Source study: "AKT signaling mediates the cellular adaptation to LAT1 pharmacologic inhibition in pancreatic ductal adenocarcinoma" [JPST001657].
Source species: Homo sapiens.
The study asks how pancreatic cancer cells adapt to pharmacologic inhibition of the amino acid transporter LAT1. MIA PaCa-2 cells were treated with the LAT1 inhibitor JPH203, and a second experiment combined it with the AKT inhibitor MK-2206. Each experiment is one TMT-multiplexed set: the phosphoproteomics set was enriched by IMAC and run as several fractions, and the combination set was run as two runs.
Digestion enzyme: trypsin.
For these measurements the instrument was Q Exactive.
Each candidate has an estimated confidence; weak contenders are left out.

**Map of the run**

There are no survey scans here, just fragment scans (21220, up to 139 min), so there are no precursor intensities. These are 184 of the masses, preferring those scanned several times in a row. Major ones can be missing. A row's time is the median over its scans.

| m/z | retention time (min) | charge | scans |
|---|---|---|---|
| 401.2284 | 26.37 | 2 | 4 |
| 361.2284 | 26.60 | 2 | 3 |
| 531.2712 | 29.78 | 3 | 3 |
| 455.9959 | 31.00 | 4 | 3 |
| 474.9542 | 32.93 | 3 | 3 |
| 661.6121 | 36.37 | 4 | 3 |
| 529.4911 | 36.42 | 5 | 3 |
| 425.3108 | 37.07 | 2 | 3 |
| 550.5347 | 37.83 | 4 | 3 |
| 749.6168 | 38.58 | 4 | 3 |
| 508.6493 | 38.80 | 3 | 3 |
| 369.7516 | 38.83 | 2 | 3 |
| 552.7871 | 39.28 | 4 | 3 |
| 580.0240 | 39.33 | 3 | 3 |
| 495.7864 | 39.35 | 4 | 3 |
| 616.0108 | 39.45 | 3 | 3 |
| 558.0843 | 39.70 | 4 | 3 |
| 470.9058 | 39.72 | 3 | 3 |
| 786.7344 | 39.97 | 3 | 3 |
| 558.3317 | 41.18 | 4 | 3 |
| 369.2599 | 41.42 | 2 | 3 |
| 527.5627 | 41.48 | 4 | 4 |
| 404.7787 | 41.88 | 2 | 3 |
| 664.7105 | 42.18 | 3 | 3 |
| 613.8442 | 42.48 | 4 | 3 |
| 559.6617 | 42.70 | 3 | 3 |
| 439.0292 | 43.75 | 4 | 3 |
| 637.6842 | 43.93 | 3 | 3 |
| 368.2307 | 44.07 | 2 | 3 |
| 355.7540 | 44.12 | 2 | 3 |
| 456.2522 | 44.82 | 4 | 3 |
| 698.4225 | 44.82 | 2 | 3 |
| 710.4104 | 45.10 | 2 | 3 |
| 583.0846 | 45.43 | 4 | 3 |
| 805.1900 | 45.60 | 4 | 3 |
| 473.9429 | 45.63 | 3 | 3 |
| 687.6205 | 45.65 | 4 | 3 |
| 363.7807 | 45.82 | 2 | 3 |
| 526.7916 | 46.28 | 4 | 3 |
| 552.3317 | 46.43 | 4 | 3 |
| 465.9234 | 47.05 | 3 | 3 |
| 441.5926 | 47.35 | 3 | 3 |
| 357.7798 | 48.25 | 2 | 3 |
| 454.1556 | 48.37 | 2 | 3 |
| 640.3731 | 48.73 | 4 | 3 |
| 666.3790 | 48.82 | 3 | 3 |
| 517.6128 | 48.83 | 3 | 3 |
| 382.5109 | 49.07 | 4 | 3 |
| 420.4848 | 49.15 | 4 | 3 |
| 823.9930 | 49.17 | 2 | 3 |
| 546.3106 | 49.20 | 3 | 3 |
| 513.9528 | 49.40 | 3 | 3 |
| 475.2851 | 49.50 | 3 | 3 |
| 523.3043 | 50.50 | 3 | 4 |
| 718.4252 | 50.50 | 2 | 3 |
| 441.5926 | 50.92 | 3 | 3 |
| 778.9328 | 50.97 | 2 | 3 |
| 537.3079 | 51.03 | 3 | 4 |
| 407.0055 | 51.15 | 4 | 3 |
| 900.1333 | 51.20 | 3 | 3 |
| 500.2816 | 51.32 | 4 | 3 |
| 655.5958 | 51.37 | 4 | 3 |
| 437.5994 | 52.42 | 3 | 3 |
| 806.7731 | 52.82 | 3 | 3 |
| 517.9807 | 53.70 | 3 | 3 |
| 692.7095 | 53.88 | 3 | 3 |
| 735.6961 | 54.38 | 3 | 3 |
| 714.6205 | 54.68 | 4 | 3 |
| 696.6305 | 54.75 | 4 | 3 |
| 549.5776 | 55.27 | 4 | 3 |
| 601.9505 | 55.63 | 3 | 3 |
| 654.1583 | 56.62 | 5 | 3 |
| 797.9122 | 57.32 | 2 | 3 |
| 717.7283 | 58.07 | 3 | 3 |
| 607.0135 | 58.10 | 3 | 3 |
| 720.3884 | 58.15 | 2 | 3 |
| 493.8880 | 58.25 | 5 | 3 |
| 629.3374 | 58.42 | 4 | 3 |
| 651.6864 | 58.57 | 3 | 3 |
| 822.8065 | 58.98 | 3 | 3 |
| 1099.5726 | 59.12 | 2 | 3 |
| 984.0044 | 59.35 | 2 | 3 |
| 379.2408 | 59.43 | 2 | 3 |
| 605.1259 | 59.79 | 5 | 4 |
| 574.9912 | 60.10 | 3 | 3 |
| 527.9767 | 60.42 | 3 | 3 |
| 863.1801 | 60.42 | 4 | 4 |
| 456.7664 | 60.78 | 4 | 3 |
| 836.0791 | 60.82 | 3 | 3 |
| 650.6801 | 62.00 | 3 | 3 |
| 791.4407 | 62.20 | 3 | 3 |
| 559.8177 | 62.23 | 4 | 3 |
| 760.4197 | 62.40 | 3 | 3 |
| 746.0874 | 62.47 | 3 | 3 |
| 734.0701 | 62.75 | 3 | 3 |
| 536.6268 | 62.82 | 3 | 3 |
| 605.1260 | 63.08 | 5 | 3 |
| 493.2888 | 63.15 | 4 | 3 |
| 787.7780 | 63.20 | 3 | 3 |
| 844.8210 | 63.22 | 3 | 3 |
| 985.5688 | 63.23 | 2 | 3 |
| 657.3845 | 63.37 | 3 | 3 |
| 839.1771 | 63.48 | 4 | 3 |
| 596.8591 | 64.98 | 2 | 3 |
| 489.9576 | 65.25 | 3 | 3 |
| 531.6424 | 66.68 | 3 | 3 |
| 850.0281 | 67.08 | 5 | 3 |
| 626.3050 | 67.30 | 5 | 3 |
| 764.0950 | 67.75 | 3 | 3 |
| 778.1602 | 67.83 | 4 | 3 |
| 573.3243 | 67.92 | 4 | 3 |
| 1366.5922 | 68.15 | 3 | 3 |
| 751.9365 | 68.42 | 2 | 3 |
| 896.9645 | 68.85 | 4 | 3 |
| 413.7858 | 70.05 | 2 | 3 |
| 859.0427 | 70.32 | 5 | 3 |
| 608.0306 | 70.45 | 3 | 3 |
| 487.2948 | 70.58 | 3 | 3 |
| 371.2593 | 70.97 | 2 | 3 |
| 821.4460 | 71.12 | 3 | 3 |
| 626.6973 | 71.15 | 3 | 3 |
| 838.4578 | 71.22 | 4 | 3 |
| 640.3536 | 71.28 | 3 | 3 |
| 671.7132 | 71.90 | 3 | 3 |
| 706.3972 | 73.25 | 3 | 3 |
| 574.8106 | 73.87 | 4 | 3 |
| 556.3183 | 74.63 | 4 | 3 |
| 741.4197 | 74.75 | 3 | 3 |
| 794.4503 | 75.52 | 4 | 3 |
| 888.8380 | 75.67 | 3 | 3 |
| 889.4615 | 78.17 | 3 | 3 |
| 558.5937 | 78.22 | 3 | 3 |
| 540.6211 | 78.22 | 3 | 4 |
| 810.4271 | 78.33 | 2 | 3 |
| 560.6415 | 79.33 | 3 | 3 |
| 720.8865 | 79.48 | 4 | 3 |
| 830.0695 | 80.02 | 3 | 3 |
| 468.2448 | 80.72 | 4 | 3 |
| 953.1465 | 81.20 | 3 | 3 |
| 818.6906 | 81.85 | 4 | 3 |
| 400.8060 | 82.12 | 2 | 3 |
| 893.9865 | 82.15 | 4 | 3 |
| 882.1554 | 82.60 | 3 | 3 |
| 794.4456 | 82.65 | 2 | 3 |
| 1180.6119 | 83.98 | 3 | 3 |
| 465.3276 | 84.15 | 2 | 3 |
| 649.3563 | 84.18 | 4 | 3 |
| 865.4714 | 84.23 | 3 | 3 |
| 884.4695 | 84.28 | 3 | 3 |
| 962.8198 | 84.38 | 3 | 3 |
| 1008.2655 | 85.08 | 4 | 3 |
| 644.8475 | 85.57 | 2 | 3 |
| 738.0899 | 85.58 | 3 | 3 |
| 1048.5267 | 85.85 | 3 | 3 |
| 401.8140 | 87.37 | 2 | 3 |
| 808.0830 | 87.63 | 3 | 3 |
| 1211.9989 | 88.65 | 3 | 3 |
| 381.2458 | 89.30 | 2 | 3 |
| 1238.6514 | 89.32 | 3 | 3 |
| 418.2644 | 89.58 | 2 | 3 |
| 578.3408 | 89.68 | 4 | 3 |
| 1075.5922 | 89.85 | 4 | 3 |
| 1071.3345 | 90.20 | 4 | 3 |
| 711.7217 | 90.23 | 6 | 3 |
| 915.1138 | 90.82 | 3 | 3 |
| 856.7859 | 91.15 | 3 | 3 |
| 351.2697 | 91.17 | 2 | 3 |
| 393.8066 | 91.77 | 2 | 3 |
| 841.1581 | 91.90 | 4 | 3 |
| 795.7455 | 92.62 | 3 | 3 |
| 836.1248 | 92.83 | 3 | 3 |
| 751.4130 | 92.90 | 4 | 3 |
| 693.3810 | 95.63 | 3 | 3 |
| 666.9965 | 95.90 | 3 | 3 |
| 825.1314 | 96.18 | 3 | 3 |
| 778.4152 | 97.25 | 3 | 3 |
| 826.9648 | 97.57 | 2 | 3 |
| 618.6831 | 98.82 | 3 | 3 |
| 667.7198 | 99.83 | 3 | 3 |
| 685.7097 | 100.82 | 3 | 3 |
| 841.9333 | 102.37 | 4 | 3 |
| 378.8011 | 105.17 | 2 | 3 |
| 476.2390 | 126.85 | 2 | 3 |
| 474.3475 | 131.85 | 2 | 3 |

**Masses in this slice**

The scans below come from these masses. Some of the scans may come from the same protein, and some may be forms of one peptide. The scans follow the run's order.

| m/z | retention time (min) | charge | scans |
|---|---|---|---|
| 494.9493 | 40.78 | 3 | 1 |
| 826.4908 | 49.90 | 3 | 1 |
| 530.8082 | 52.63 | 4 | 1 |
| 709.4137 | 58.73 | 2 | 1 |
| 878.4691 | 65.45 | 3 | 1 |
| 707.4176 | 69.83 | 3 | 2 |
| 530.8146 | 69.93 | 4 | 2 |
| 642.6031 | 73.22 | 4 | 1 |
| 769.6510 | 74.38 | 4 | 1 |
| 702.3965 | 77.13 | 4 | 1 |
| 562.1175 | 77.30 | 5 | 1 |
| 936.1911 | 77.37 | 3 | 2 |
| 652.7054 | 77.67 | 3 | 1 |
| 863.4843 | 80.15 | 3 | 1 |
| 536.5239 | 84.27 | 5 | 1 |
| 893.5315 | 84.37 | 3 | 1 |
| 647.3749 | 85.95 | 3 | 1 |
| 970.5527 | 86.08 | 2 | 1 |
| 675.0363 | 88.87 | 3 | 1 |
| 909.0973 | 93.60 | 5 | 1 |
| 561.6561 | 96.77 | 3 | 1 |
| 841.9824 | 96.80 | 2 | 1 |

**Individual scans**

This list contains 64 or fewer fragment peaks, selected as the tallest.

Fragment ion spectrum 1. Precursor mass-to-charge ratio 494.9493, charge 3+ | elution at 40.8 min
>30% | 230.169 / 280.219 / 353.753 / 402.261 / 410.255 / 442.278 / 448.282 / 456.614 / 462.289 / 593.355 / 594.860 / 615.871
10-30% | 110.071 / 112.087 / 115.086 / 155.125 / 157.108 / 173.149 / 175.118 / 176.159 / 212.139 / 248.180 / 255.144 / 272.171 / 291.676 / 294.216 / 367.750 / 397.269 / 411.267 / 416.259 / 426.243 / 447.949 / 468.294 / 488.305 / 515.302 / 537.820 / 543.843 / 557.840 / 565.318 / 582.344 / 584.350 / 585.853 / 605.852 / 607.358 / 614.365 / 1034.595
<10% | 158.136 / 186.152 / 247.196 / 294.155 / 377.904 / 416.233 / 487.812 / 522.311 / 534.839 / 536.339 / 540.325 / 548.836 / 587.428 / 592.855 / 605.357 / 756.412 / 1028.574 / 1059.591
Suggested sequence: [TMT6plex]-K[TMT6plex]FS[Phospho]PGRPR, 0.99
Peak assignments: whole tag at 230.169, precursor-98(3+) at 462.289, b3-98(2+) at 402.261, y5(2+) at 291.676, b1(2+) at 294.216, y2 at 272.171, y1 at 175.118, R-17 immonium at 112.087, b2(2+) at 367.750, y5 at 582.344, y5-17 at 565.318, y1-18 at 157.108, y2-17 at 255.144, b1 at 587.428

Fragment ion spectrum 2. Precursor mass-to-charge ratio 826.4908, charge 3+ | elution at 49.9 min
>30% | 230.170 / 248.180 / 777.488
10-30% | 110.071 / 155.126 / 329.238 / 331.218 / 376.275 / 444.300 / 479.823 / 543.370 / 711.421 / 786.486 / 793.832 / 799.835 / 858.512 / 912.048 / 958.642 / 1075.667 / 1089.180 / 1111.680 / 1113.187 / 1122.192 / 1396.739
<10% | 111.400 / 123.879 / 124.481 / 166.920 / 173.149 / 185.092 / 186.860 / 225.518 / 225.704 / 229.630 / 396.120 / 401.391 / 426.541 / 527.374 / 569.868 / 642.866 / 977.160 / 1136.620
Suggested sequence: [TMT6plex]-TLVLSDK[TMT6plex]HS[Phospho]PQK[TMT6plex]K[TMT6plex], 0.98
Peak assignments: whole tag at 230.170, y4 at 958.642, b6 at 858.512, b1 at 331.218, b3 at 543.370, b2 at 444.300, precursor-98(3+) at 793.832, y4(2+) at 479.823, H immonium at 110.071, y1 at 376.275

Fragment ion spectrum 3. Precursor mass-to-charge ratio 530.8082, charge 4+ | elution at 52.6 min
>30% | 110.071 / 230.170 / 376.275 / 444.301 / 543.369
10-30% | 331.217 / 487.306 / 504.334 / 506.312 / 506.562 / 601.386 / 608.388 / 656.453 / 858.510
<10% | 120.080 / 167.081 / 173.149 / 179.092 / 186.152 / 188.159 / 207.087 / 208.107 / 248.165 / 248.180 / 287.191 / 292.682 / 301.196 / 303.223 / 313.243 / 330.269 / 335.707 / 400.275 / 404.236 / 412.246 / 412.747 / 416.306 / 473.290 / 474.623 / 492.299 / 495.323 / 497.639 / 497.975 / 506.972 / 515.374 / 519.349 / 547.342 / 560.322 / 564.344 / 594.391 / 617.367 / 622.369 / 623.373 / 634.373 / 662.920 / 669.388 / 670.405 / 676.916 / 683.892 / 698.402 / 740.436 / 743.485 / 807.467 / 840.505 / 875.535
Against scan 2, this peptide measures about 357.25 Da lighter. Recurring here: scan 2's b1, b2, b3, b6 and y1. Moved by the same mass, divided by the ion's charge: scan 2's y4 to 601.386 (y3 here), y4(2+) to 301.196 (y3(2+) here).
Suggested sequence: [TMT6plex]-TLVLSDK[TMT6plex]HS[Phospho]PQK[TMT6plex], 0.99
Peak assignments: whole tag at 230.170, H immonium at 110.071, b2 at 444.301, b3 at 543.369, y1 at 376.275, y3 at 601.386, b7(2+) at 608.388, b6 at 858.510, precursor-98(4+) M+1 at 506.562, y2 at 504.334, b1 at 331.217, precursor-98(4+) at 506.312, y2-17 at 487.306, b4 at 656.453, y3(2+) at 301.196, y5-98(2+) at 404.236, y4-98 at 670.405, internal K[TMT6plex]H at 495.323, a2 at 416.306, internal SDK[TMT6plex] at 560.322, a3 at 515.374, y8-98(2+) at 683.892, a1 at 303.223, y3-17(2+) at 292.682, y5-98 at 807.467, b8(2+) at 676.916, y9-98(2+) at 740.436, b6-18 at 840.505, b5 at 743.485, y4-98(2+) at 335.707, internal DK[TMT6plex] at 473.290

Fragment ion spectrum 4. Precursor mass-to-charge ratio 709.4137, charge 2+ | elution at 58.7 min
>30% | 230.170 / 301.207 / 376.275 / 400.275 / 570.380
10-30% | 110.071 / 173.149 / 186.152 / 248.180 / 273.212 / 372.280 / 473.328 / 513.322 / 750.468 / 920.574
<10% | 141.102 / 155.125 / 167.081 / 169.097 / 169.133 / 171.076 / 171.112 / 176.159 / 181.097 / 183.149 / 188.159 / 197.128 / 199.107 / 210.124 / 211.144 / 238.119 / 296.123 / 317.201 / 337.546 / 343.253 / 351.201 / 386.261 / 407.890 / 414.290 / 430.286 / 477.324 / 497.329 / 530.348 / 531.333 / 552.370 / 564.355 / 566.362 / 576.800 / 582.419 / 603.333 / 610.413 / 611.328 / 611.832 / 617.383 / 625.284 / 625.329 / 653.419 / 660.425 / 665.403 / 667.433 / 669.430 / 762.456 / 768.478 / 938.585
Suggested sequence: [TMT6plex]-AVPIGT[Phospho]PPK[TMT6plex], 0.99
Peak assignments: whole tag at 230.170, b1 at 301.207, b2 at 400.275, y3 at 570.380, y1 at 376.275, y2 at 473.328, a2 at 372.280, a1 at 273.212, y7-98 at 920.574, b6-98 at 750.468, internal PI-28 at 183.149, internal IG at 171.112, precursor-98(2+) at 660.425, y4-98 at 653.419, y3-18 at 552.370, internal PI at 211.144, b3 at 497.329, b5 at 667.433, b4 at 610.413, internal VP-28 at 169.133, internal VP at 197.128, a4 at 582.419

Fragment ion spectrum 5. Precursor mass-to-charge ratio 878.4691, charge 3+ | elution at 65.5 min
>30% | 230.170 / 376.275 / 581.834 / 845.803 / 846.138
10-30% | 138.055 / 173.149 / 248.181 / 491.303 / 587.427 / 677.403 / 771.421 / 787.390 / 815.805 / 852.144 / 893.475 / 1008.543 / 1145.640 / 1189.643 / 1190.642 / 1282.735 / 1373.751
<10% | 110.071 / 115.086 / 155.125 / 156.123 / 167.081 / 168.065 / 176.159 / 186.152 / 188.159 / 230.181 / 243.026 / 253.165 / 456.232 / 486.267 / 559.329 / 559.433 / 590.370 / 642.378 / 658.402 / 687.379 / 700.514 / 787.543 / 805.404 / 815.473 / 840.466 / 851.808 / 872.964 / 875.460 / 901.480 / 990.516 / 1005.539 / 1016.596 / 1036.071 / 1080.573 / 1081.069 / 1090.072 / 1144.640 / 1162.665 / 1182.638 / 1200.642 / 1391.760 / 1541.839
Suggested sequence: [TMT6plex]-K[TMT6plex]LSC[Carbamidomethyl]S[Phospho]LEDLRSESVDK[TMT6plex], 0.95
Peak assignments: whole tag at 230.170, y8(2+) at 581.834, precursor-98(3+) M+1 at 846.138, y1 at 376.275, precursor-98(3+) at 845.803, b1 at 587.427, b8-98 at 1373.751, y6 at 893.475, y2 at 491.303, y4 at 677.403, y8-17 at 1145.640, b15-98(2+) M+1 at 1081.069, b3 at 787.543, b2 at 700.514, b8-98(2+) at 687.379, y8 at 1162.665, y6-18 at 875.460, internal LRSE at 486.267, a1 at 559.433, y3 at 590.370, b5-98 at 1016.596, b15-98(2+) at 1080.573

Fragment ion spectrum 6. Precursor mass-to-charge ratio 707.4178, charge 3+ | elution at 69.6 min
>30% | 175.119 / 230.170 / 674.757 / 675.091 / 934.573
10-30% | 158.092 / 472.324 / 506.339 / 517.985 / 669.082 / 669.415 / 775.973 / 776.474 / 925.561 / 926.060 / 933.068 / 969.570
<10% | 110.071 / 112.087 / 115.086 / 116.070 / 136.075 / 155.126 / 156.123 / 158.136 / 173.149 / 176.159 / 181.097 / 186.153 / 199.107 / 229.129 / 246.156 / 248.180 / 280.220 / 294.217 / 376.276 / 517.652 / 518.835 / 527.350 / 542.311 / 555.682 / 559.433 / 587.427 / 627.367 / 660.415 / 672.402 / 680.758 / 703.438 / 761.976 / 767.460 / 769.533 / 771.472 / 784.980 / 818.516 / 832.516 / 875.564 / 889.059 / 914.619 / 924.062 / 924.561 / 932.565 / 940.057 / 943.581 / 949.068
Suggested sequence: [TMT6plex]-K[TMT6plex]LS[Phospho]QRPTVAELLAR, 0.99
Peak assignments: precursor-98(3+) M+1 at 675.091, precursor-98(3+) at 674.757, y1 at 175.119, whole tag at 230.170, y9 at 969.570, b10-98(2+) M+1 at 776.474, b10-98(2+) at 775.973, y4 at 472.324, y1-17 at 158.092, b11-98(2+) at 832.516, b5-98(2+) at 527.350, b1 at 587.427, R-17 immonium at 112.087, b12-98(2+) at 889.059, y2-17 at 229.129, y7 at 771.472, b3-98 at 769.533, y6 at 672.402, y11(2+) at 627.367, b1(2+) at 294.217, y2 at 246.156, a1 at 559.433

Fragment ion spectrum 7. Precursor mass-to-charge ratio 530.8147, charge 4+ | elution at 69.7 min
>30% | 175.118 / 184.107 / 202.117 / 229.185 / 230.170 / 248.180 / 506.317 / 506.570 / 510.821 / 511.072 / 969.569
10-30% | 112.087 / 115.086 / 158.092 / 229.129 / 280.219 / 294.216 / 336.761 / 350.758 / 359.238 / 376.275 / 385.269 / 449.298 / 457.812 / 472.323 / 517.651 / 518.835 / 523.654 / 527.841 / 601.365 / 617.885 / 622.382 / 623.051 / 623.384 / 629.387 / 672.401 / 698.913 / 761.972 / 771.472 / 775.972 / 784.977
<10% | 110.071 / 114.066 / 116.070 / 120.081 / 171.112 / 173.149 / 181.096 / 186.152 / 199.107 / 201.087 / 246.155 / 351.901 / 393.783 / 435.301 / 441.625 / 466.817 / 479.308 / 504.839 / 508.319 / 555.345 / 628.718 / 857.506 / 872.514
Same neutral mass as scan 6, in a different charge state and at about the same time. Recurring here: that scan's b1(2+), y1, y2, y4, y6, y7 and y9.
Suggested sequence: [TMT6plex]-K[TMT6plex]LS[Phospho]QRPTVAELLAR, 0.99
Peak assignments: whole tag at 230.170, y1 at 175.118, precursor-98(4+) at 506.317, y9 at 969.569, precursor-98(4+) M+1 at 506.570, y6 at 672.401, y4 at 472.323, y1-17 at 158.092, b10-98(2+) at 775.972, y7 at 771.472, y5 at 601.365, R-17 immonium at 112.087, b3-98(2+) at 385.269, y2-17 at 229.129, b2(2+) at 350.758, b1(2+) at 294.216, y3 at 359.238, b4-98(2+) at 449.298, y2 at 246.155, y8 at 872.514

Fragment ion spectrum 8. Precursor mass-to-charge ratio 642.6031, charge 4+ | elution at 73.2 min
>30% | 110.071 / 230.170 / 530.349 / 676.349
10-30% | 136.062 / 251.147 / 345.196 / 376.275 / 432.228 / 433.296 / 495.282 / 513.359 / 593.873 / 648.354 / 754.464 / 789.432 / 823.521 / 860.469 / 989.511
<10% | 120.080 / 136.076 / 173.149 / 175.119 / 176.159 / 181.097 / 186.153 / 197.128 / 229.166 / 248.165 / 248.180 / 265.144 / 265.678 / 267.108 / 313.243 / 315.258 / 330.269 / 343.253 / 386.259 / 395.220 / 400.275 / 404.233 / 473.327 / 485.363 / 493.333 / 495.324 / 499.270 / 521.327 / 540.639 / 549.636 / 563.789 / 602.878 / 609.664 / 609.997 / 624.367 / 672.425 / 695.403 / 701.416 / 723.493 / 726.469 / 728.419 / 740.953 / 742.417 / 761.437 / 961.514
Suggested sequence: [TMT6plex]-DSPFLAEHK[TMT6plex]YPT[Phospho]LPGK[TMT6plex], 0.99
Peak assignments: whole tag at 230.170, y3 at 530.349, b4 at 676.349, H immonium at 110.071, b2 at 432.228, b7 at 989.511, y2 at 433.296, y1 at 376.275, b5 at 789.432, b6 at 860.469, a4 at 648.354, b1 at 345.196, b9(3+) at 495.282, y6-98 at 823.521, y3(2+) at 265.678, b8(2+) at 563.789, y5-98 at 726.469, a5 at 761.437, F immonium at 120.080, b9(2+) at 742.417, internal HK[TMT6plex] at 495.324, y8-98(2+) at 672.425, a2 at 404.233, internal K[TMT6plex]Y at 521.327, Y immonium at 136.076, a7 at 961.514, internal AEHK[TMT6plex] at 695.403, internal K[TMT6plex]Y-28 at 493.333, b10(3+) at 549.636, internal EHK[TMT6plex] at 624.367, internal EH at 267.108, y9-98(2+) at 740.953

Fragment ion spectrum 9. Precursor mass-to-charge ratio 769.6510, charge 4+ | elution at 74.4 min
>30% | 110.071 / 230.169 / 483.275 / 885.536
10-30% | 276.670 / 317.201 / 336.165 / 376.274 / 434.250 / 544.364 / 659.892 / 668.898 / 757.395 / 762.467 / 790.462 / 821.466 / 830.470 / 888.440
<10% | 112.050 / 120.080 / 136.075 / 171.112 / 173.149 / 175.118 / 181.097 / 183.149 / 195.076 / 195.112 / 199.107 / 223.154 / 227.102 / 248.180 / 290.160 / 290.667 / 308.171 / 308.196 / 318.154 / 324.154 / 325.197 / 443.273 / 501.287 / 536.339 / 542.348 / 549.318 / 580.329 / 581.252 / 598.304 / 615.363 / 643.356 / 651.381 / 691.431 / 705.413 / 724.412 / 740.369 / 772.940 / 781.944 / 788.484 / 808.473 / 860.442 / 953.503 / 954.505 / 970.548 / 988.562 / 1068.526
Suggested sequence: [TMT6plex]-SPS[Phospho]PPLPTHIPPEPPRT[Phospho]PPFPAK[TMT6plex], 0.95
Peak assignments: H immonium at 110.071, b3-98 at 483.275, whole tag at 230.169, y6 at 885.536, y3 at 544.364, y13-98(2+) at 821.466, y1 at 376.274, y10-98(2+) at 659.892, b6-98 at 790.462, b1 at 317.201, b6 at 888.440, internal PTH at 336.165, b8-98 at 988.562, y5 at 788.484, y12-98(2+) at 772.940, y11-98(2+) at 724.412, b8-18 at 1068.526, internal PTH-18 at 318.154, internal PP at 195.112, y4 at 691.431, internal PT-28 at 171.112, b3 at 581.252, internal PT at 199.107, internal PPE at 324.154, F immonium at 120.080, internal PT-18 at 181.097, a6 at 860.442, y6(2+) at 443.273, b4-98 at 580.329, internal PE at 227.102, internal PPLPTH at 643.356, internal PPL at 308.196

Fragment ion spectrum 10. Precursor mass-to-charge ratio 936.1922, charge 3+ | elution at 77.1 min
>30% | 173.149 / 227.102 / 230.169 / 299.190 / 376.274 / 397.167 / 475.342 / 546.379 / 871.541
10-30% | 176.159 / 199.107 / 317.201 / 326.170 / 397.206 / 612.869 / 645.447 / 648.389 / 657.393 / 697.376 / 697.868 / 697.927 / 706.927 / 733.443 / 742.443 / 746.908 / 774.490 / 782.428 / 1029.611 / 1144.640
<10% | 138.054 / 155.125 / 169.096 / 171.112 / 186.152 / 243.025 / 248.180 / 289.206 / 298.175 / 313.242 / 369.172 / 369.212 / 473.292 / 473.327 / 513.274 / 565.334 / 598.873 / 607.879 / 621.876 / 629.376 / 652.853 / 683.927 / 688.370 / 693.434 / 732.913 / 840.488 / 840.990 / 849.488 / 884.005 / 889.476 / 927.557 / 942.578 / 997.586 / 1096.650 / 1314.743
Suggested sequence: [TMT6plex]-S[Phospho]PSSK[TMT6plex]PSLAVAVDSAPEVAVK[TMT6plex], 0.95
Peak assignments: whole tag at 230.169, y1 at 376.274, y6 at 871.541, y3 at 546.379, y2 at 475.342, b1 at 397.167, internal PE at 227.102, y4 at 645.447, b11-98(2+) at 733.443, b9(2+) at 697.376, b9-98(2+) at 648.389, b10-98(2+) at 697.927, b10(2+) at 746.908, y8 at 1029.611, b8-98(2+) at 612.869, internal PE-28 at 199.107, internal PEV at 326.170, b11(2+) at 782.428, y9 at 1144.640, internal APEV at 397.206, y5 at 774.490, internal PSSK[TMT6plex] at 629.376, b13-98(2+) M+1 at 840.990, b13-98(2+) at 840.488, b14-98(2+) at 884.005, b5(2+) at 513.274, y7 at 942.578, y11 at 1314.743, b5-98 at 927.557, b9-18(2+) at 688.370, internal AV at 171.112, internal PSL at 298.175, internal PSLA at 369.212, b13(2+) at 889.476, b8-18(2+) at 652.853, internal AP at 169.096, a1 at 369.172

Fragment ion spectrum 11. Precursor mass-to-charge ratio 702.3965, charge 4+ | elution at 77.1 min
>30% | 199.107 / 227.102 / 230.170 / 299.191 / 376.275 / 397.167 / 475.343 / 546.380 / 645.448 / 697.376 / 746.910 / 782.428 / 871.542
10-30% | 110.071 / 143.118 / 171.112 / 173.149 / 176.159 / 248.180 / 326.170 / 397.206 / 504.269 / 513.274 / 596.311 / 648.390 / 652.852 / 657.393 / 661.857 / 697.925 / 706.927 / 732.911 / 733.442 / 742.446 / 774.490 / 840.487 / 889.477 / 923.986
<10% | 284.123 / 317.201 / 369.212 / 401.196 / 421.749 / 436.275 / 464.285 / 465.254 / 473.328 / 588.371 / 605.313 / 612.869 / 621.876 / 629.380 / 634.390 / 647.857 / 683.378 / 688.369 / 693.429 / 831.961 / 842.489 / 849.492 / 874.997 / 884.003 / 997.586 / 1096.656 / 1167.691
The same neutral mass as scan 10, at another charge and at about the same time. Shared peaks include that scan's b11(2+), b13(2+), y1, y2, y3, y4, y5 and y6.
Suggested sequence: [TMT6plex]-S[Phospho]PSSK[TMT6plex]PSLAVAVDSAPEVAVK[TMT6plex], 0.90
Peak assignments: y1 at 376.275, y3 at 546.380, b9(2+) at 697.376, internal PE at 227.102, y2 at 475.343, whole tag at 230.170, y4 at 645.448, internal PE-28 at 199.107, b10(2+) at 746.910, b11(2+) at 782.428, y6 at 871.542, b1 at 397.167, b9-98(2+) at 648.390, b5(2+) at 513.274, internal PEV at 326.170, b11-98(2+) at 733.442, b8(2+) at 661.857, y5 at 774.490, b8-18(2+) at 652.852, internal AV-28 at 143.118, internal AV at 171.112, b13-98(2+) at 840.487, b5-18(2+) at 504.269, b14-18(2+) at 923.986, b10-98(2+) at 697.925, internal APEV at 397.206, b7-18(2+) at 596.311, b13(2+) at 889.477, b8-98(2+) at 612.869, b5-98(2+) at 464.285, b12(2+) at 831.961, internal PSSK[TMT6plex] at 629.380, internal PSLA at 369.212, b14-98(2+) at 884.003, y6(2+) at 436.275, b9-18(2+) at 688.369, b7(2+) at 605.313

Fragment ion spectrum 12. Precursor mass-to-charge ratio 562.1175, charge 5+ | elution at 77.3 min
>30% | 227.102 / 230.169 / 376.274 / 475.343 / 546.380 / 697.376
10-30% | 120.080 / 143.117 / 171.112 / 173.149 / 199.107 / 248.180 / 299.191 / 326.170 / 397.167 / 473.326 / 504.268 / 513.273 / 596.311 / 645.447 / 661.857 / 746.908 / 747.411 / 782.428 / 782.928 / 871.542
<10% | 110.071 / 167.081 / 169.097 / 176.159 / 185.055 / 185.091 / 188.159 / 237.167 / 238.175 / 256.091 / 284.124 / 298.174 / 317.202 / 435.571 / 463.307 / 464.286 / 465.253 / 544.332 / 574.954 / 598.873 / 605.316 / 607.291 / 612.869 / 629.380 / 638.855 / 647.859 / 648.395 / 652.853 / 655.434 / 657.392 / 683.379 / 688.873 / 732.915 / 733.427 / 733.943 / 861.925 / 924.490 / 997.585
The same neutral mass as scan 10, in a different charge state and at about the same time. The peaks in common include scan 10's b9(2+), b10(2+), b11(2+), y1, y2, y3, y4 and y6.
Suggested sequence: [TMT6plex]-S[Phospho]PSSK[TMT6plex]PSLAVAVDSAPEVAVK[TMT6plex], 0.90; alternatively [TMT6plex]-SPS[Phospho]SK[TMT6plex]PSLAVAVDSAPEVAVK[TMT6plex], 0.05
The doubt is over which residue is modified.
Peak assignments, taking the likeliest candidate: y1 at 376.274, whole tag at 230.169, y2 at 475.343, y3 at 546.380, internal PE at 227.102, b9(2+) at 697.376, b5(2+) at 513.273, b1 at 397.167, internal AV-28 at 143.117, internal PE-28 at 199.107, b7-18(2+) at 596.311, b10(2+) M+1 at 747.411, internal AV at 171.112, b5-18(2+) at 504.268, b10(2+) at 746.908, y4 at 645.447, b11(2+) M+1 at 782.928, b8(2+) at 661.857, y6 at 871.542, internal PEV at 326.170, b11(2+) at 782.428, b8-18(2+) at 652.853, b8-98(2+) at 612.869, b7(2+) at 605.316, internal PS-18 at 167.081, internal PSL at 298.174, internal K[TMT6plex]PSL at 655.434, b5-98(2+) at 464.286, internal PS at 185.091, internal PSSK[TMT6plex] at 629.380, y2(2+) at 238.175, internal AP at 169.097

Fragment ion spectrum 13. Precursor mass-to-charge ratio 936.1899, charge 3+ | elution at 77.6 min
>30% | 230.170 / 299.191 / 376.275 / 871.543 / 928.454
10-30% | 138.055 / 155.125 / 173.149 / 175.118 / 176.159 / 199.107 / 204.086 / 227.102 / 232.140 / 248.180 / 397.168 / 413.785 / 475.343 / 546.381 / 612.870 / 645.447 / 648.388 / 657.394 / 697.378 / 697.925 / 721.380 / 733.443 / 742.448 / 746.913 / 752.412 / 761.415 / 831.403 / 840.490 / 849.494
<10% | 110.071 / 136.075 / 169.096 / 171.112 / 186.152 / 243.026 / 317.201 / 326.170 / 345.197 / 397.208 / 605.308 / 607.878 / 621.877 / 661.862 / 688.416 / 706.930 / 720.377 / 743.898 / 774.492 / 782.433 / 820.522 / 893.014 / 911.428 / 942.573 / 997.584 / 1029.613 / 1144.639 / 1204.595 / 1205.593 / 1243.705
The same neutral mass as scan 12, in a different charge state and at about the same time. Shared peaks include that scan's b9(2+), b10(2+), b11(2+), y1, y2, y3, y4 and y6.
Suggested sequence: [TMT6plex]-S[Phospho]PSSK[TMT6plex]PSLAVAVDSAPEVAVK[TMT6plex], 0.90
Peak assignments: whole tag at 230.170, y1 at 376.275, y6 at 871.543, y3 at 546.381, b1 at 397.168, y2 at 475.343, b9-98(2+) at 648.388, y4 at 645.447, b11-98(2+) at 733.443, b10(2+) at 746.913, b10-98(2+) at 697.925, b9(2+) at 697.378, b13-98(2+) at 840.490, b8-98(2+) at 612.870, y8 at 1029.613, y5 at 774.492, b11(2+) at 782.433, internal PEV at 326.170, y9 at 1144.639, internal APEV at 397.208, y7 at 942.573, y10 at 1243.705, b8(2+) at 661.862

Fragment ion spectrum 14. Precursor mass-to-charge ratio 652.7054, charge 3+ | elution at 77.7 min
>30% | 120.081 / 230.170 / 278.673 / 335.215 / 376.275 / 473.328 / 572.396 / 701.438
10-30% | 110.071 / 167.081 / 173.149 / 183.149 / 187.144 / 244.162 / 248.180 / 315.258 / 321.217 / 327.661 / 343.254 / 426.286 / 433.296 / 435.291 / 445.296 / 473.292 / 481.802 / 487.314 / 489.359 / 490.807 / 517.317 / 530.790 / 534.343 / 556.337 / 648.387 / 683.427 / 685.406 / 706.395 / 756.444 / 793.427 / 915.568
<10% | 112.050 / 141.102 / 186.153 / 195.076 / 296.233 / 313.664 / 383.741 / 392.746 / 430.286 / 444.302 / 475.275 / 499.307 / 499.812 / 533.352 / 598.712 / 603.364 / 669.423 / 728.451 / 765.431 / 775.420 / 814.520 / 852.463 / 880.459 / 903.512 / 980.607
Suggested sequence: [TMT6plex]-TRS[Phospho]LPITIEM[Oxidation]LK[TMT6plex], 0.99
Peak assignments: whole tag at 230.170, y1 at 376.275, b3-98(2+) at 278.673, y3-64 at 572.396, y4-64 at 701.438, b4-98(2+) at 335.215, y2 at 489.359, b7-98(2+) at 490.807, b7-18(2+) at 530.790, b2(2+) at 244.162, b3(2+) at 327.661, b2 at 487.314, y6-64 at 915.568, b3-98 at 556.337, y4 at 765.431, y5-64 at 814.520, b4-98 at 669.423, b7-98 at 980.607, b5-98(2+) at 383.741

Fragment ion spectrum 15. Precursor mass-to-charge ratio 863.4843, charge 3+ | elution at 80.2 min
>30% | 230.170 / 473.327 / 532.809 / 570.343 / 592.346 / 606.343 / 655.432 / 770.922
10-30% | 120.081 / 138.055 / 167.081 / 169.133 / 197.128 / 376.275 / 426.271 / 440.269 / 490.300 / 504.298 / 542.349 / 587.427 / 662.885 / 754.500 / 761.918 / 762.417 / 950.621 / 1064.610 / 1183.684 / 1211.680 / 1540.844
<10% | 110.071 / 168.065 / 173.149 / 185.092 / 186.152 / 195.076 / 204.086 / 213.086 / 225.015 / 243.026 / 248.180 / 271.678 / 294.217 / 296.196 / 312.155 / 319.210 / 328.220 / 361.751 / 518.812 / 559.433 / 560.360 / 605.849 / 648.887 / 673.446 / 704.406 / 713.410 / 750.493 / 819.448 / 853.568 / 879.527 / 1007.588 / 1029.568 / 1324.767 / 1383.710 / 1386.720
Suggested sequence: [TMT6plex]-K[TMT6plex]YEQGFITDPVVLS[Phospho]PK[TMT6plex], 0.99
Peak assignments: y2 at 473.327, whole tag at 230.170, b5(2+) at 532.809, b9(2+) at 770.922, b6(2+) at 606.343, y4-98 at 655.432, y3-98 at 542.349, internal PV-28 at 169.133, y7-98 at 950.621, y1 at 376.275, internal PV at 197.128, b4(2+) at 504.298, b7(2+) at 662.885, y5-98 at 754.500, b1 at 587.427, b3(2+) at 440.269, b6 at 1211.680, b5 at 1064.610, b9-18(2+) M+1 at 762.417, F immonium at 120.081, a6 at 1183.684, b9-18(2+) at 761.918, b9 at 1540.844, y3-17(2+) at 312.155, b3 at 879.527, internal PVV at 296.196, b4 at 1007.588, a1 at 559.433, b8-18(2+) at 704.406, b8(2+) at 713.410, internal DP at 213.086, y4-98(2+) at 328.220, y6-98 at 853.568, b7 at 1324.767, y3-98(2+) at 271.678, b2 at 750.493, internal DP-28 at 185.092, b1(2+) at 294.217, b10(2+) at 819.448

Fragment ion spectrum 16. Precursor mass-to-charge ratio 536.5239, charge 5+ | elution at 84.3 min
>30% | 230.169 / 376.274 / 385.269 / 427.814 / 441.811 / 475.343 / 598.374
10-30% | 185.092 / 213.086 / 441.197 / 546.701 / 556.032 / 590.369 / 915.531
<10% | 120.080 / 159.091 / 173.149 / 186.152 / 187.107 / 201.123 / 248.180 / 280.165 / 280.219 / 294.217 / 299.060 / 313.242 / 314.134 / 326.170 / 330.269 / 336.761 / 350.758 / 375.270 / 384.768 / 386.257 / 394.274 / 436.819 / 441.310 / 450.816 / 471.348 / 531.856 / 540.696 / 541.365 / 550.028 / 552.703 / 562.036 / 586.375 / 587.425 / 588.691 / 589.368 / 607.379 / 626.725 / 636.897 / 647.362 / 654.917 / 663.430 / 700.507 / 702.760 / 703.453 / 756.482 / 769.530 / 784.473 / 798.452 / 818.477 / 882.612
Suggested sequence: [TMT6plex]-K[TMT6plex]LS[Phospho]LPTDLK[TMT6plex]PDLDVK[TMT6plex], 0.90; alternatively [TMT6plex]-K[TMT6plex]LSLPT[Phospho]DLK[TMT6plex]PDLDVK[TMT6plex], 0.05
The doubt is over which residue is modified.
Peak assignments, taking the likeliest candidate: whole tag at 230.169, y1 at 376.274, b4-98(2+) at 441.811, b3-98(2+) at 385.269, y2 at 475.343, b7-98(2+) at 598.374, internal PD at 213.086, y3 at 590.369, internal PDLD at 441.197, internal PD-28 at 185.092, y6 at 915.531, b9(3+) at 588.691, b2(2+) at 350.758, b7(2+) at 647.362, b1(2+) at 294.217, y4 at 703.453, internal PTDLK[TMT6plex] at 784.473, y5 at 818.477, internal DLK[TMT6plex] at 586.375, internal LK[TMT6plex] at 471.348, internal PDL at 326.170, b3-98 at 769.530, b2 at 700.507, b1 at 587.425, b8-98(2+) at 654.917, y7(2+) at 636.897, b4-98 at 882.612, internal PTD at 314.134

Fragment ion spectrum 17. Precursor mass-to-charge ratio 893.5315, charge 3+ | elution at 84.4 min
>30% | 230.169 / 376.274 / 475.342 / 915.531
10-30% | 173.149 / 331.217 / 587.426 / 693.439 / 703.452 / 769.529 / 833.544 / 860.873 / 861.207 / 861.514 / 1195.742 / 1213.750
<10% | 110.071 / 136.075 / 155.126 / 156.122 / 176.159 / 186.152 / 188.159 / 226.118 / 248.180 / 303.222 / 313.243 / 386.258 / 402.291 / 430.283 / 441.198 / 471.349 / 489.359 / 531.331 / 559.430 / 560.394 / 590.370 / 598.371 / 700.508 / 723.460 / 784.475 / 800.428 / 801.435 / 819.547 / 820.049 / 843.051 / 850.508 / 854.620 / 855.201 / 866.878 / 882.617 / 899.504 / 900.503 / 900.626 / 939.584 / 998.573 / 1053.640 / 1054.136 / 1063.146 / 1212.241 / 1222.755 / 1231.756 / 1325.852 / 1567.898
Same neutral mass as scan 16, at another charge and at about the same time. A modification may sit on another residue here, which would move the fragments between the two sites. The peaks in common include scan 16's b1, b2, y1, y2, y3, y4 and y6.
Suggested sequence: [TMT6plex]-K[TMT6plex]LSLPT[Phospho]DLK[TMT6plex]PDLDVK[TMT6plex], 0.75; alternatively [TMT6plex]-K[TMT6plex]LS[Phospho]LPTDLK[TMT6plex]PDLDVK[TMT6plex], 0.20
The doubt is over which residue is modified.
Peak assignments, taking the likeliest candidate: whole tag at 230.169, y2 at 475.342, y6 at 915.531, y1 at 376.274, precursor-98(3+) M+1 at 861.207, b1 at 587.426, y4 at 703.452, b7-98 at 1195.742, b3-18 at 769.529, y8(2+) at 693.439, precursor-98(3+) at 860.873, b9-98(2+) at 833.544, a1 at 559.430, b2 at 700.508, b11-98(2+) at 939.584, b7-98(2+) at 598.371, b4-18 at 882.617, b13-98(2+) M+1 at 1054.136, y3 at 590.370, b13-98(2+) at 1053.640, b4 at 900.626, internal LK[TMT6plex] at 471.349, internal PDLD at 441.198

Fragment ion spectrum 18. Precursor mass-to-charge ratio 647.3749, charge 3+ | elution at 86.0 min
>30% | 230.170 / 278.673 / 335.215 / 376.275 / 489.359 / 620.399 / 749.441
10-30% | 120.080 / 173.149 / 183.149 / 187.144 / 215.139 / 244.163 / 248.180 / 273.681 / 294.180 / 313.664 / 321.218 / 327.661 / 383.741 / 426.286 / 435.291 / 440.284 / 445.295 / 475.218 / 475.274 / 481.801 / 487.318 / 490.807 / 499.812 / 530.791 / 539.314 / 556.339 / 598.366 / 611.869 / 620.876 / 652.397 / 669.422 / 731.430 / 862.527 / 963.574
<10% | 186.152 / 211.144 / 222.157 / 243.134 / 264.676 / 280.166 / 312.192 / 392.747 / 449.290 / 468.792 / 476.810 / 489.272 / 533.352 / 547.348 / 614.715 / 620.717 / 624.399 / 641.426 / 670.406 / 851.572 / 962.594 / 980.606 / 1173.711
Relative to scan 14, the neutral mass is about 15.99 Da lighter. Recurring here: scan 14's b2, b2(2+), b3(2+), y1 and y2. Shifted by that mass: scan 14's y4 to 749.441.
Suggested sequence: [TMT6plex]-TRS[Phospho]LPITIEMLK[TMT6plex], 0.99
Peak assignments: b3-98(2+) at 278.673, whole tag at 230.170, y1 at 376.275, y3 at 620.399, b4-98(2+) at 335.215, y2 at 489.359, y4 at 749.441, b7-98(2+) at 490.807, b2(2+) at 244.163, b7-18(2+) at 530.791, b3(2+) at 327.661, y5 at 862.527, internal LP-28 at 183.149, internal IT-28 at 187.144, y6 at 963.574, b9-98(2+) at 611.869, b3-98 at 556.339, b2 at 487.318, internal PIT-18 at 294.180, y4-18 at 731.430, internal IT at 215.139, b5-98(2+) at 383.741, b4-98 at 669.422, b6-98(2+) at 440.284, internal TIEM at 475.218, b7-98 at 980.606, y8 at 1173.711, b8-98(2+) at 547.348, b6(2+) at 489.272, precursor-98(3+) at 614.715, internal LP at 211.144, internal PIT at 312.192, internal IE at 243.134

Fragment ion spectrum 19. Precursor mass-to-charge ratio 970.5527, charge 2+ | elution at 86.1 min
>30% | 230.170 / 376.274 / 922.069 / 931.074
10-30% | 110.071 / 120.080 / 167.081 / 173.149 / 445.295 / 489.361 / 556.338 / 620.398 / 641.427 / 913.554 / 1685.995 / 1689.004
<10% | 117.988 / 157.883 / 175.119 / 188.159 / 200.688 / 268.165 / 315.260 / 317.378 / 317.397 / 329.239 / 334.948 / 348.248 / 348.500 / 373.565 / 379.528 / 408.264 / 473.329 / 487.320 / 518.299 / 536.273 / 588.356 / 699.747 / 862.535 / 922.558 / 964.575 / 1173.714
Same neutral mass as scan 18, in a different charge state and at about the same time. Recurring here: scan 18's b2, y1, y2, y3, y5 and y8.
Suggested sequence: [TMT6plex]-TRS[Phospho]LPITIEMLK[TMT6plex], 0.95
Peak assignments: whole tag at 230.170, y1 at 376.274, b3-98 at 556.338, y2 at 489.361, y3 at 620.398, y8 at 1173.714, y5 at 862.535, b2 at 487.320

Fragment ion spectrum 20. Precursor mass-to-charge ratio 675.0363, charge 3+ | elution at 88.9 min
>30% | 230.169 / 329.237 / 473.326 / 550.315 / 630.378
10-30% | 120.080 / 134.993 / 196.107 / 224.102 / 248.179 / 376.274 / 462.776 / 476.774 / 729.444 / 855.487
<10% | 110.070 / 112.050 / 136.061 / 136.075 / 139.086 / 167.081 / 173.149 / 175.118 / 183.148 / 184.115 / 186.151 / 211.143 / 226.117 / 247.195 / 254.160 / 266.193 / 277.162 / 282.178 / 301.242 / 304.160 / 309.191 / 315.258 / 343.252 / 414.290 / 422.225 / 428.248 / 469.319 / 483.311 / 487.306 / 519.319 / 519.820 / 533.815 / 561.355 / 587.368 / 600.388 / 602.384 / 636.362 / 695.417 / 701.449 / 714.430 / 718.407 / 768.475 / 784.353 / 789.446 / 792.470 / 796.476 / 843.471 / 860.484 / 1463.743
Suggested sequence: [TMT6plex]-VPGFVGS[Phospho]PLAAMNPK[TMT6plex], 0.99
Peak assignments: whole tag at 230.169, y2 at 473.326, b4 at 630.378, b1 at 329.237, y1 at 376.274, b5 at 729.444, b7-98 at 855.487, F immonium at 120.080, a1 at 301.242, y3 at 587.368, b3 at 483.311, y4 at 718.407, a4 at 602.384, y5 at 789.446, a5 at 701.449, y6 at 860.484, internal PLA at 282.178

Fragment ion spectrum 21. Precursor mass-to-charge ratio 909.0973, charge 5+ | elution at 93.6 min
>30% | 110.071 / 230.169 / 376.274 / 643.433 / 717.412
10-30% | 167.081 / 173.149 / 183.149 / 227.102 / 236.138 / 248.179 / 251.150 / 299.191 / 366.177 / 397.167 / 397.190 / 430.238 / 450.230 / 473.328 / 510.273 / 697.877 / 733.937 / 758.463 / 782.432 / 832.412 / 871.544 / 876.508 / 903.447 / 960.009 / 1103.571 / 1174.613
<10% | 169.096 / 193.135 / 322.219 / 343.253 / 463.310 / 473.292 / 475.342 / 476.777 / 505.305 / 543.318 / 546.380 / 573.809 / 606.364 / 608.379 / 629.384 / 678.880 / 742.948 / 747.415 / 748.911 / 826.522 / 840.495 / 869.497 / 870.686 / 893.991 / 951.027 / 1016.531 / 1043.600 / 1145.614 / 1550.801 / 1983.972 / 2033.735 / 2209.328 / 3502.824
Suggested sequence: [TMT6plex]-S[Phospho]PSSK[TMT6plex]PSLAVAVDSAPEVAVK[TMT6plex]EDLETGVHLDPAVK[TMT6plex] picked at isotope +2, 0.90
Peak assignments: y4 at 643.433, H immonium at 110.071, whole tag at 230.169, y1 at 376.274, b1 at 397.167, y5 at 758.463, internal HLD at 366.177, y6 at 871.544, b11(2+) at 782.432, y3 at 546.380, y2 at 475.342, b13-98(2+) at 840.495, internal PSSK[TMT6plex] at 629.384, y4(2+) at 322.219

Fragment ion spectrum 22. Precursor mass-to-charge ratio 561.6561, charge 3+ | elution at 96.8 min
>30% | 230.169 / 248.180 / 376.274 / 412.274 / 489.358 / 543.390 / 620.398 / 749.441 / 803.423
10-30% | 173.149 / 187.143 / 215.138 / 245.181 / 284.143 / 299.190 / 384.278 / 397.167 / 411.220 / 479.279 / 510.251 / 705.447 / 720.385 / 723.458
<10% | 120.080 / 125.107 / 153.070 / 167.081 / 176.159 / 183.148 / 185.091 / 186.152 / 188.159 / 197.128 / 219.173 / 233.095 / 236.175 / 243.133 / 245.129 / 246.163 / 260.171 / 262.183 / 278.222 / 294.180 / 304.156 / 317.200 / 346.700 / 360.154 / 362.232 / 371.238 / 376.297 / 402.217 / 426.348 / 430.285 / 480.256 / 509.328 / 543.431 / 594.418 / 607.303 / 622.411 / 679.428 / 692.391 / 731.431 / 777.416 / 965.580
Against scan 19, this peptide measures about 257.14 Da lighter. Recurring here: scan 19's y1, y2 and y3.
Suggested sequence: [TMT6plex]-S[Phospho]LPITIEMLK[TMT6plex], 0.99
Peak assignments: y1 at 376.274, b2-98 at 412.274, whole tag at 230.169, b5-18 at 803.423, y2 at 489.358, y3 at 620.398, y4 at 749.441, b1 at 397.167, internal IT-28 at 187.143, b2 at 510.251, b4 at 720.385, internal IT at 215.138, b5-98 at 723.458, y2(2+) at 245.181, internal IE at 243.133, y4-18 at 731.431, b3-98 at 509.328, b4-98 at 622.411, a4 at 692.391, b3 at 607.303, internal ML at 245.129, b7-98 at 965.580, internal IT-18 at 197.128

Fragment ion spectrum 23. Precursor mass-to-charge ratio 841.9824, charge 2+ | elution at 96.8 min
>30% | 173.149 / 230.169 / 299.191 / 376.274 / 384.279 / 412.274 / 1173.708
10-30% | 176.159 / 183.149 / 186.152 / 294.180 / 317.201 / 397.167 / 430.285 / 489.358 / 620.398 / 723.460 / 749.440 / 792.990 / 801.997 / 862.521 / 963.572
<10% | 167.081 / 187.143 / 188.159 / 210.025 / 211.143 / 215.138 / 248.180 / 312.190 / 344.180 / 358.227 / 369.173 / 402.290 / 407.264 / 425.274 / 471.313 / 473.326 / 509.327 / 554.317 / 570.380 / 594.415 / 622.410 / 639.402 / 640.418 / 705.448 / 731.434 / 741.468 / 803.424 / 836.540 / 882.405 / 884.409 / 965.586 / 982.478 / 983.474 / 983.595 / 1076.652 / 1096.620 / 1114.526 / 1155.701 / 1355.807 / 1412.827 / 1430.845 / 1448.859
Same neutral mass as scan 22, in a different charge state and at about the same time. The peaks in common include that scan's b1, y1, y2, y3 and y4.
Suggested sequence: [TMT6plex]-S[Phospho]LPITIEMLK[TMT6plex], 0.99
Peak assignments: whole tag at 230.169, b2-98 at 412.274, y1 at 376.274, y8 at 1173.708, b1 at 397.167, y3 at 620.398, y4 at 749.440, y2 at 489.358, y6 at 963.572, precursor-98(2+) at 792.990, y5 at 862.521, internal PIT-18 at 294.180, b5-98 at 723.460, internal PIT at 312.190, b7-98 at 965.586, internal PITIE at 554.317, b5-18 at 803.424, b4-98 at 622.410, y7 at 1076.652, a1 at 369.173, b8-98 at 1096.620, y8-18 at 1155.701, y4-18 at 731.434, b6-98 at 836.540, b3-98 at 509.327, internal TIE at 344.180, internal LPIT at 425.274

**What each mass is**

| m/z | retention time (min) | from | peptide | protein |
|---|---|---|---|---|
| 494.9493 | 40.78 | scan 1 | [TMT6plex]-K[TMT6plex]FS[Phospho]PGRPR | KMT2C |
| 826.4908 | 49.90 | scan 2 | [TMT6plex]-TLVLSDK[TMT6plex]HS[Phospho]PQK[TMT6plex]K[TMT6plex] | KMT2C |
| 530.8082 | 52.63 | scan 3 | [TMT6plex]-TLVLSDK[TMT6plex]HS[Phospho]PQK[TMT6plex] | KMT2C |
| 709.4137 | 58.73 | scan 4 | [TMT6plex]-AVPIGT[Phospho]PPK[TMT6plex] | PATL1 |
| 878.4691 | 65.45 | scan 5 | [TMT6plex]-K[TMT6plex]LSC[Carbamidomethyl]S[Phospho]LEDLRSESVDK[TMT6plex] | PPFIBP2 |
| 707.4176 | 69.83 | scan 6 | [TMT6plex]-K[TMT6plex]LS[Phospho]QRPTVAELLAR | PHACTR4 |
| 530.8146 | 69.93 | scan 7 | [TMT6plex]-K[TMT6plex]LS[Phospho]QRPTVAELLAR | PHACTR4 |
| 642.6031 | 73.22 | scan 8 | [TMT6plex]-DSPFLAEHK[TMT6plex]YPT[Phospho]LPGK[TMT6plex] | PPFIBP2 |
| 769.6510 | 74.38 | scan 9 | [TMT6plex]-SPS[Phospho]PPLPTHIPPEPPRT[Phospho]PPFPAK[TMT6plex] | PHACTR4 |
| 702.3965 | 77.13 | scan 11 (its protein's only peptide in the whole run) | [TMT6plex]-S[Phospho]PSSK[TMT6plex]PSLAVAVDSAPEVAVK[TMT6plex] | CDC40 (rests on one peptide) |
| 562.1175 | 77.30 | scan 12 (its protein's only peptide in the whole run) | [TMT6plex]-S[Phospho]PSSK[TMT6plex]PSLAVAVDSAPEVAVK[TMT6plex] (site uncertain) | CDC40 (rests on one peptide) |
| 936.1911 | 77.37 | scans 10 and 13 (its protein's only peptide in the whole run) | [TMT6plex]-S[Phospho]PSSK[TMT6plex]PSLAVAVDSAPEVAVK[TMT6plex] | CDC40 (rests on one peptide) |
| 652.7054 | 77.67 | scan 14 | [TMT6plex]-TRS[Phospho]LPITIEM[Oxidation]LK[TMT6plex] | PHACTR4 |
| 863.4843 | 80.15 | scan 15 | [TMT6plex]-K[TMT6plex]YEQGFITDPVVLS[Phospho]PK[TMT6plex] | IMPDH2 |
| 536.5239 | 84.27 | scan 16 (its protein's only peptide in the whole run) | [TMT6plex]-K[TMT6plex]LS[Phospho]LPTDLK[TMT6plex]PDLDVK[TMT6plex] (site uncertain) | STXBP5 (rests on one peptide) |
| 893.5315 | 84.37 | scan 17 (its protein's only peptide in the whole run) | [TMT6plex]-K[TMT6plex]LSLPT[Phospho]DLK[TMT6plex]PDLDVK[TMT6plex] (site uncertain) | STXBP5 (rests on one peptide) |
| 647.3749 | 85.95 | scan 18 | [TMT6plex]-TRS[Phospho]LPITIEMLK[TMT6plex] | PHACTR4 |
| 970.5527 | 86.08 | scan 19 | [TMT6plex]-TRS[Phospho]LPITIEMLK[TMT6plex] | PHACTR4 |
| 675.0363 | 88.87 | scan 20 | [TMT6plex]-VPGFVGS[Phospho]PLAAMNPK[TMT6plex] | PATL1 |
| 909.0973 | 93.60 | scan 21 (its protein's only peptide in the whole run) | [TMT6plex]-S[Phospho]PSSK[TMT6plex]PSLAVAVDSAPEVAVK[TMT6plex]EDLETGVHLDPAVK[TMT6plex] picked at isotope +2 | CDC40 (rests on one peptide) |
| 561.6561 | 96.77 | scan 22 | [TMT6plex]-S[Phospho]LPITIEMLK[TMT6plex] | PHACTR4 |
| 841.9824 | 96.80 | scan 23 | [TMT6plex]-S[Phospho]LPITIEMLK[TMT6plex] | PHACTR4 |

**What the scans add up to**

- Scans 1, 2 and 3: 3 peptides of Histone-lysine N-methyltransferase 2C (KMT2C, Q8NEZ4). These scans cover residues 834-841 and 2803-2815 of its 4911 residues.
- Scans 4 and 20: 2 peptides of Protein PAT1 homolog 1 (PATL1, Q86TB9). These scans cover residues 189-197 and 285-299 of its 770 residues.
- Scans 5 and 8: 2 peptides of Liprin-beta-2 (PPFIBP2, Q8ND30). These scans cover residues 383-398 and 413-428 of its 876 residues.
- Scans 6, 7, 9, 14, 18, 19, 22 and 23: 4 peptides of Phosphatase and actin regulator 4 (PHACTR4, Q8IZ21). These scans cover residues 342-364, 462-473 and 626-639 of its 702 residues.
- Scans 10, 11, 12, 13 and 21: 2 peptides of Pre-mRNA-processing factor 17 (CDC40, O60508). These scans cover residues 43-77 of its 579 residues.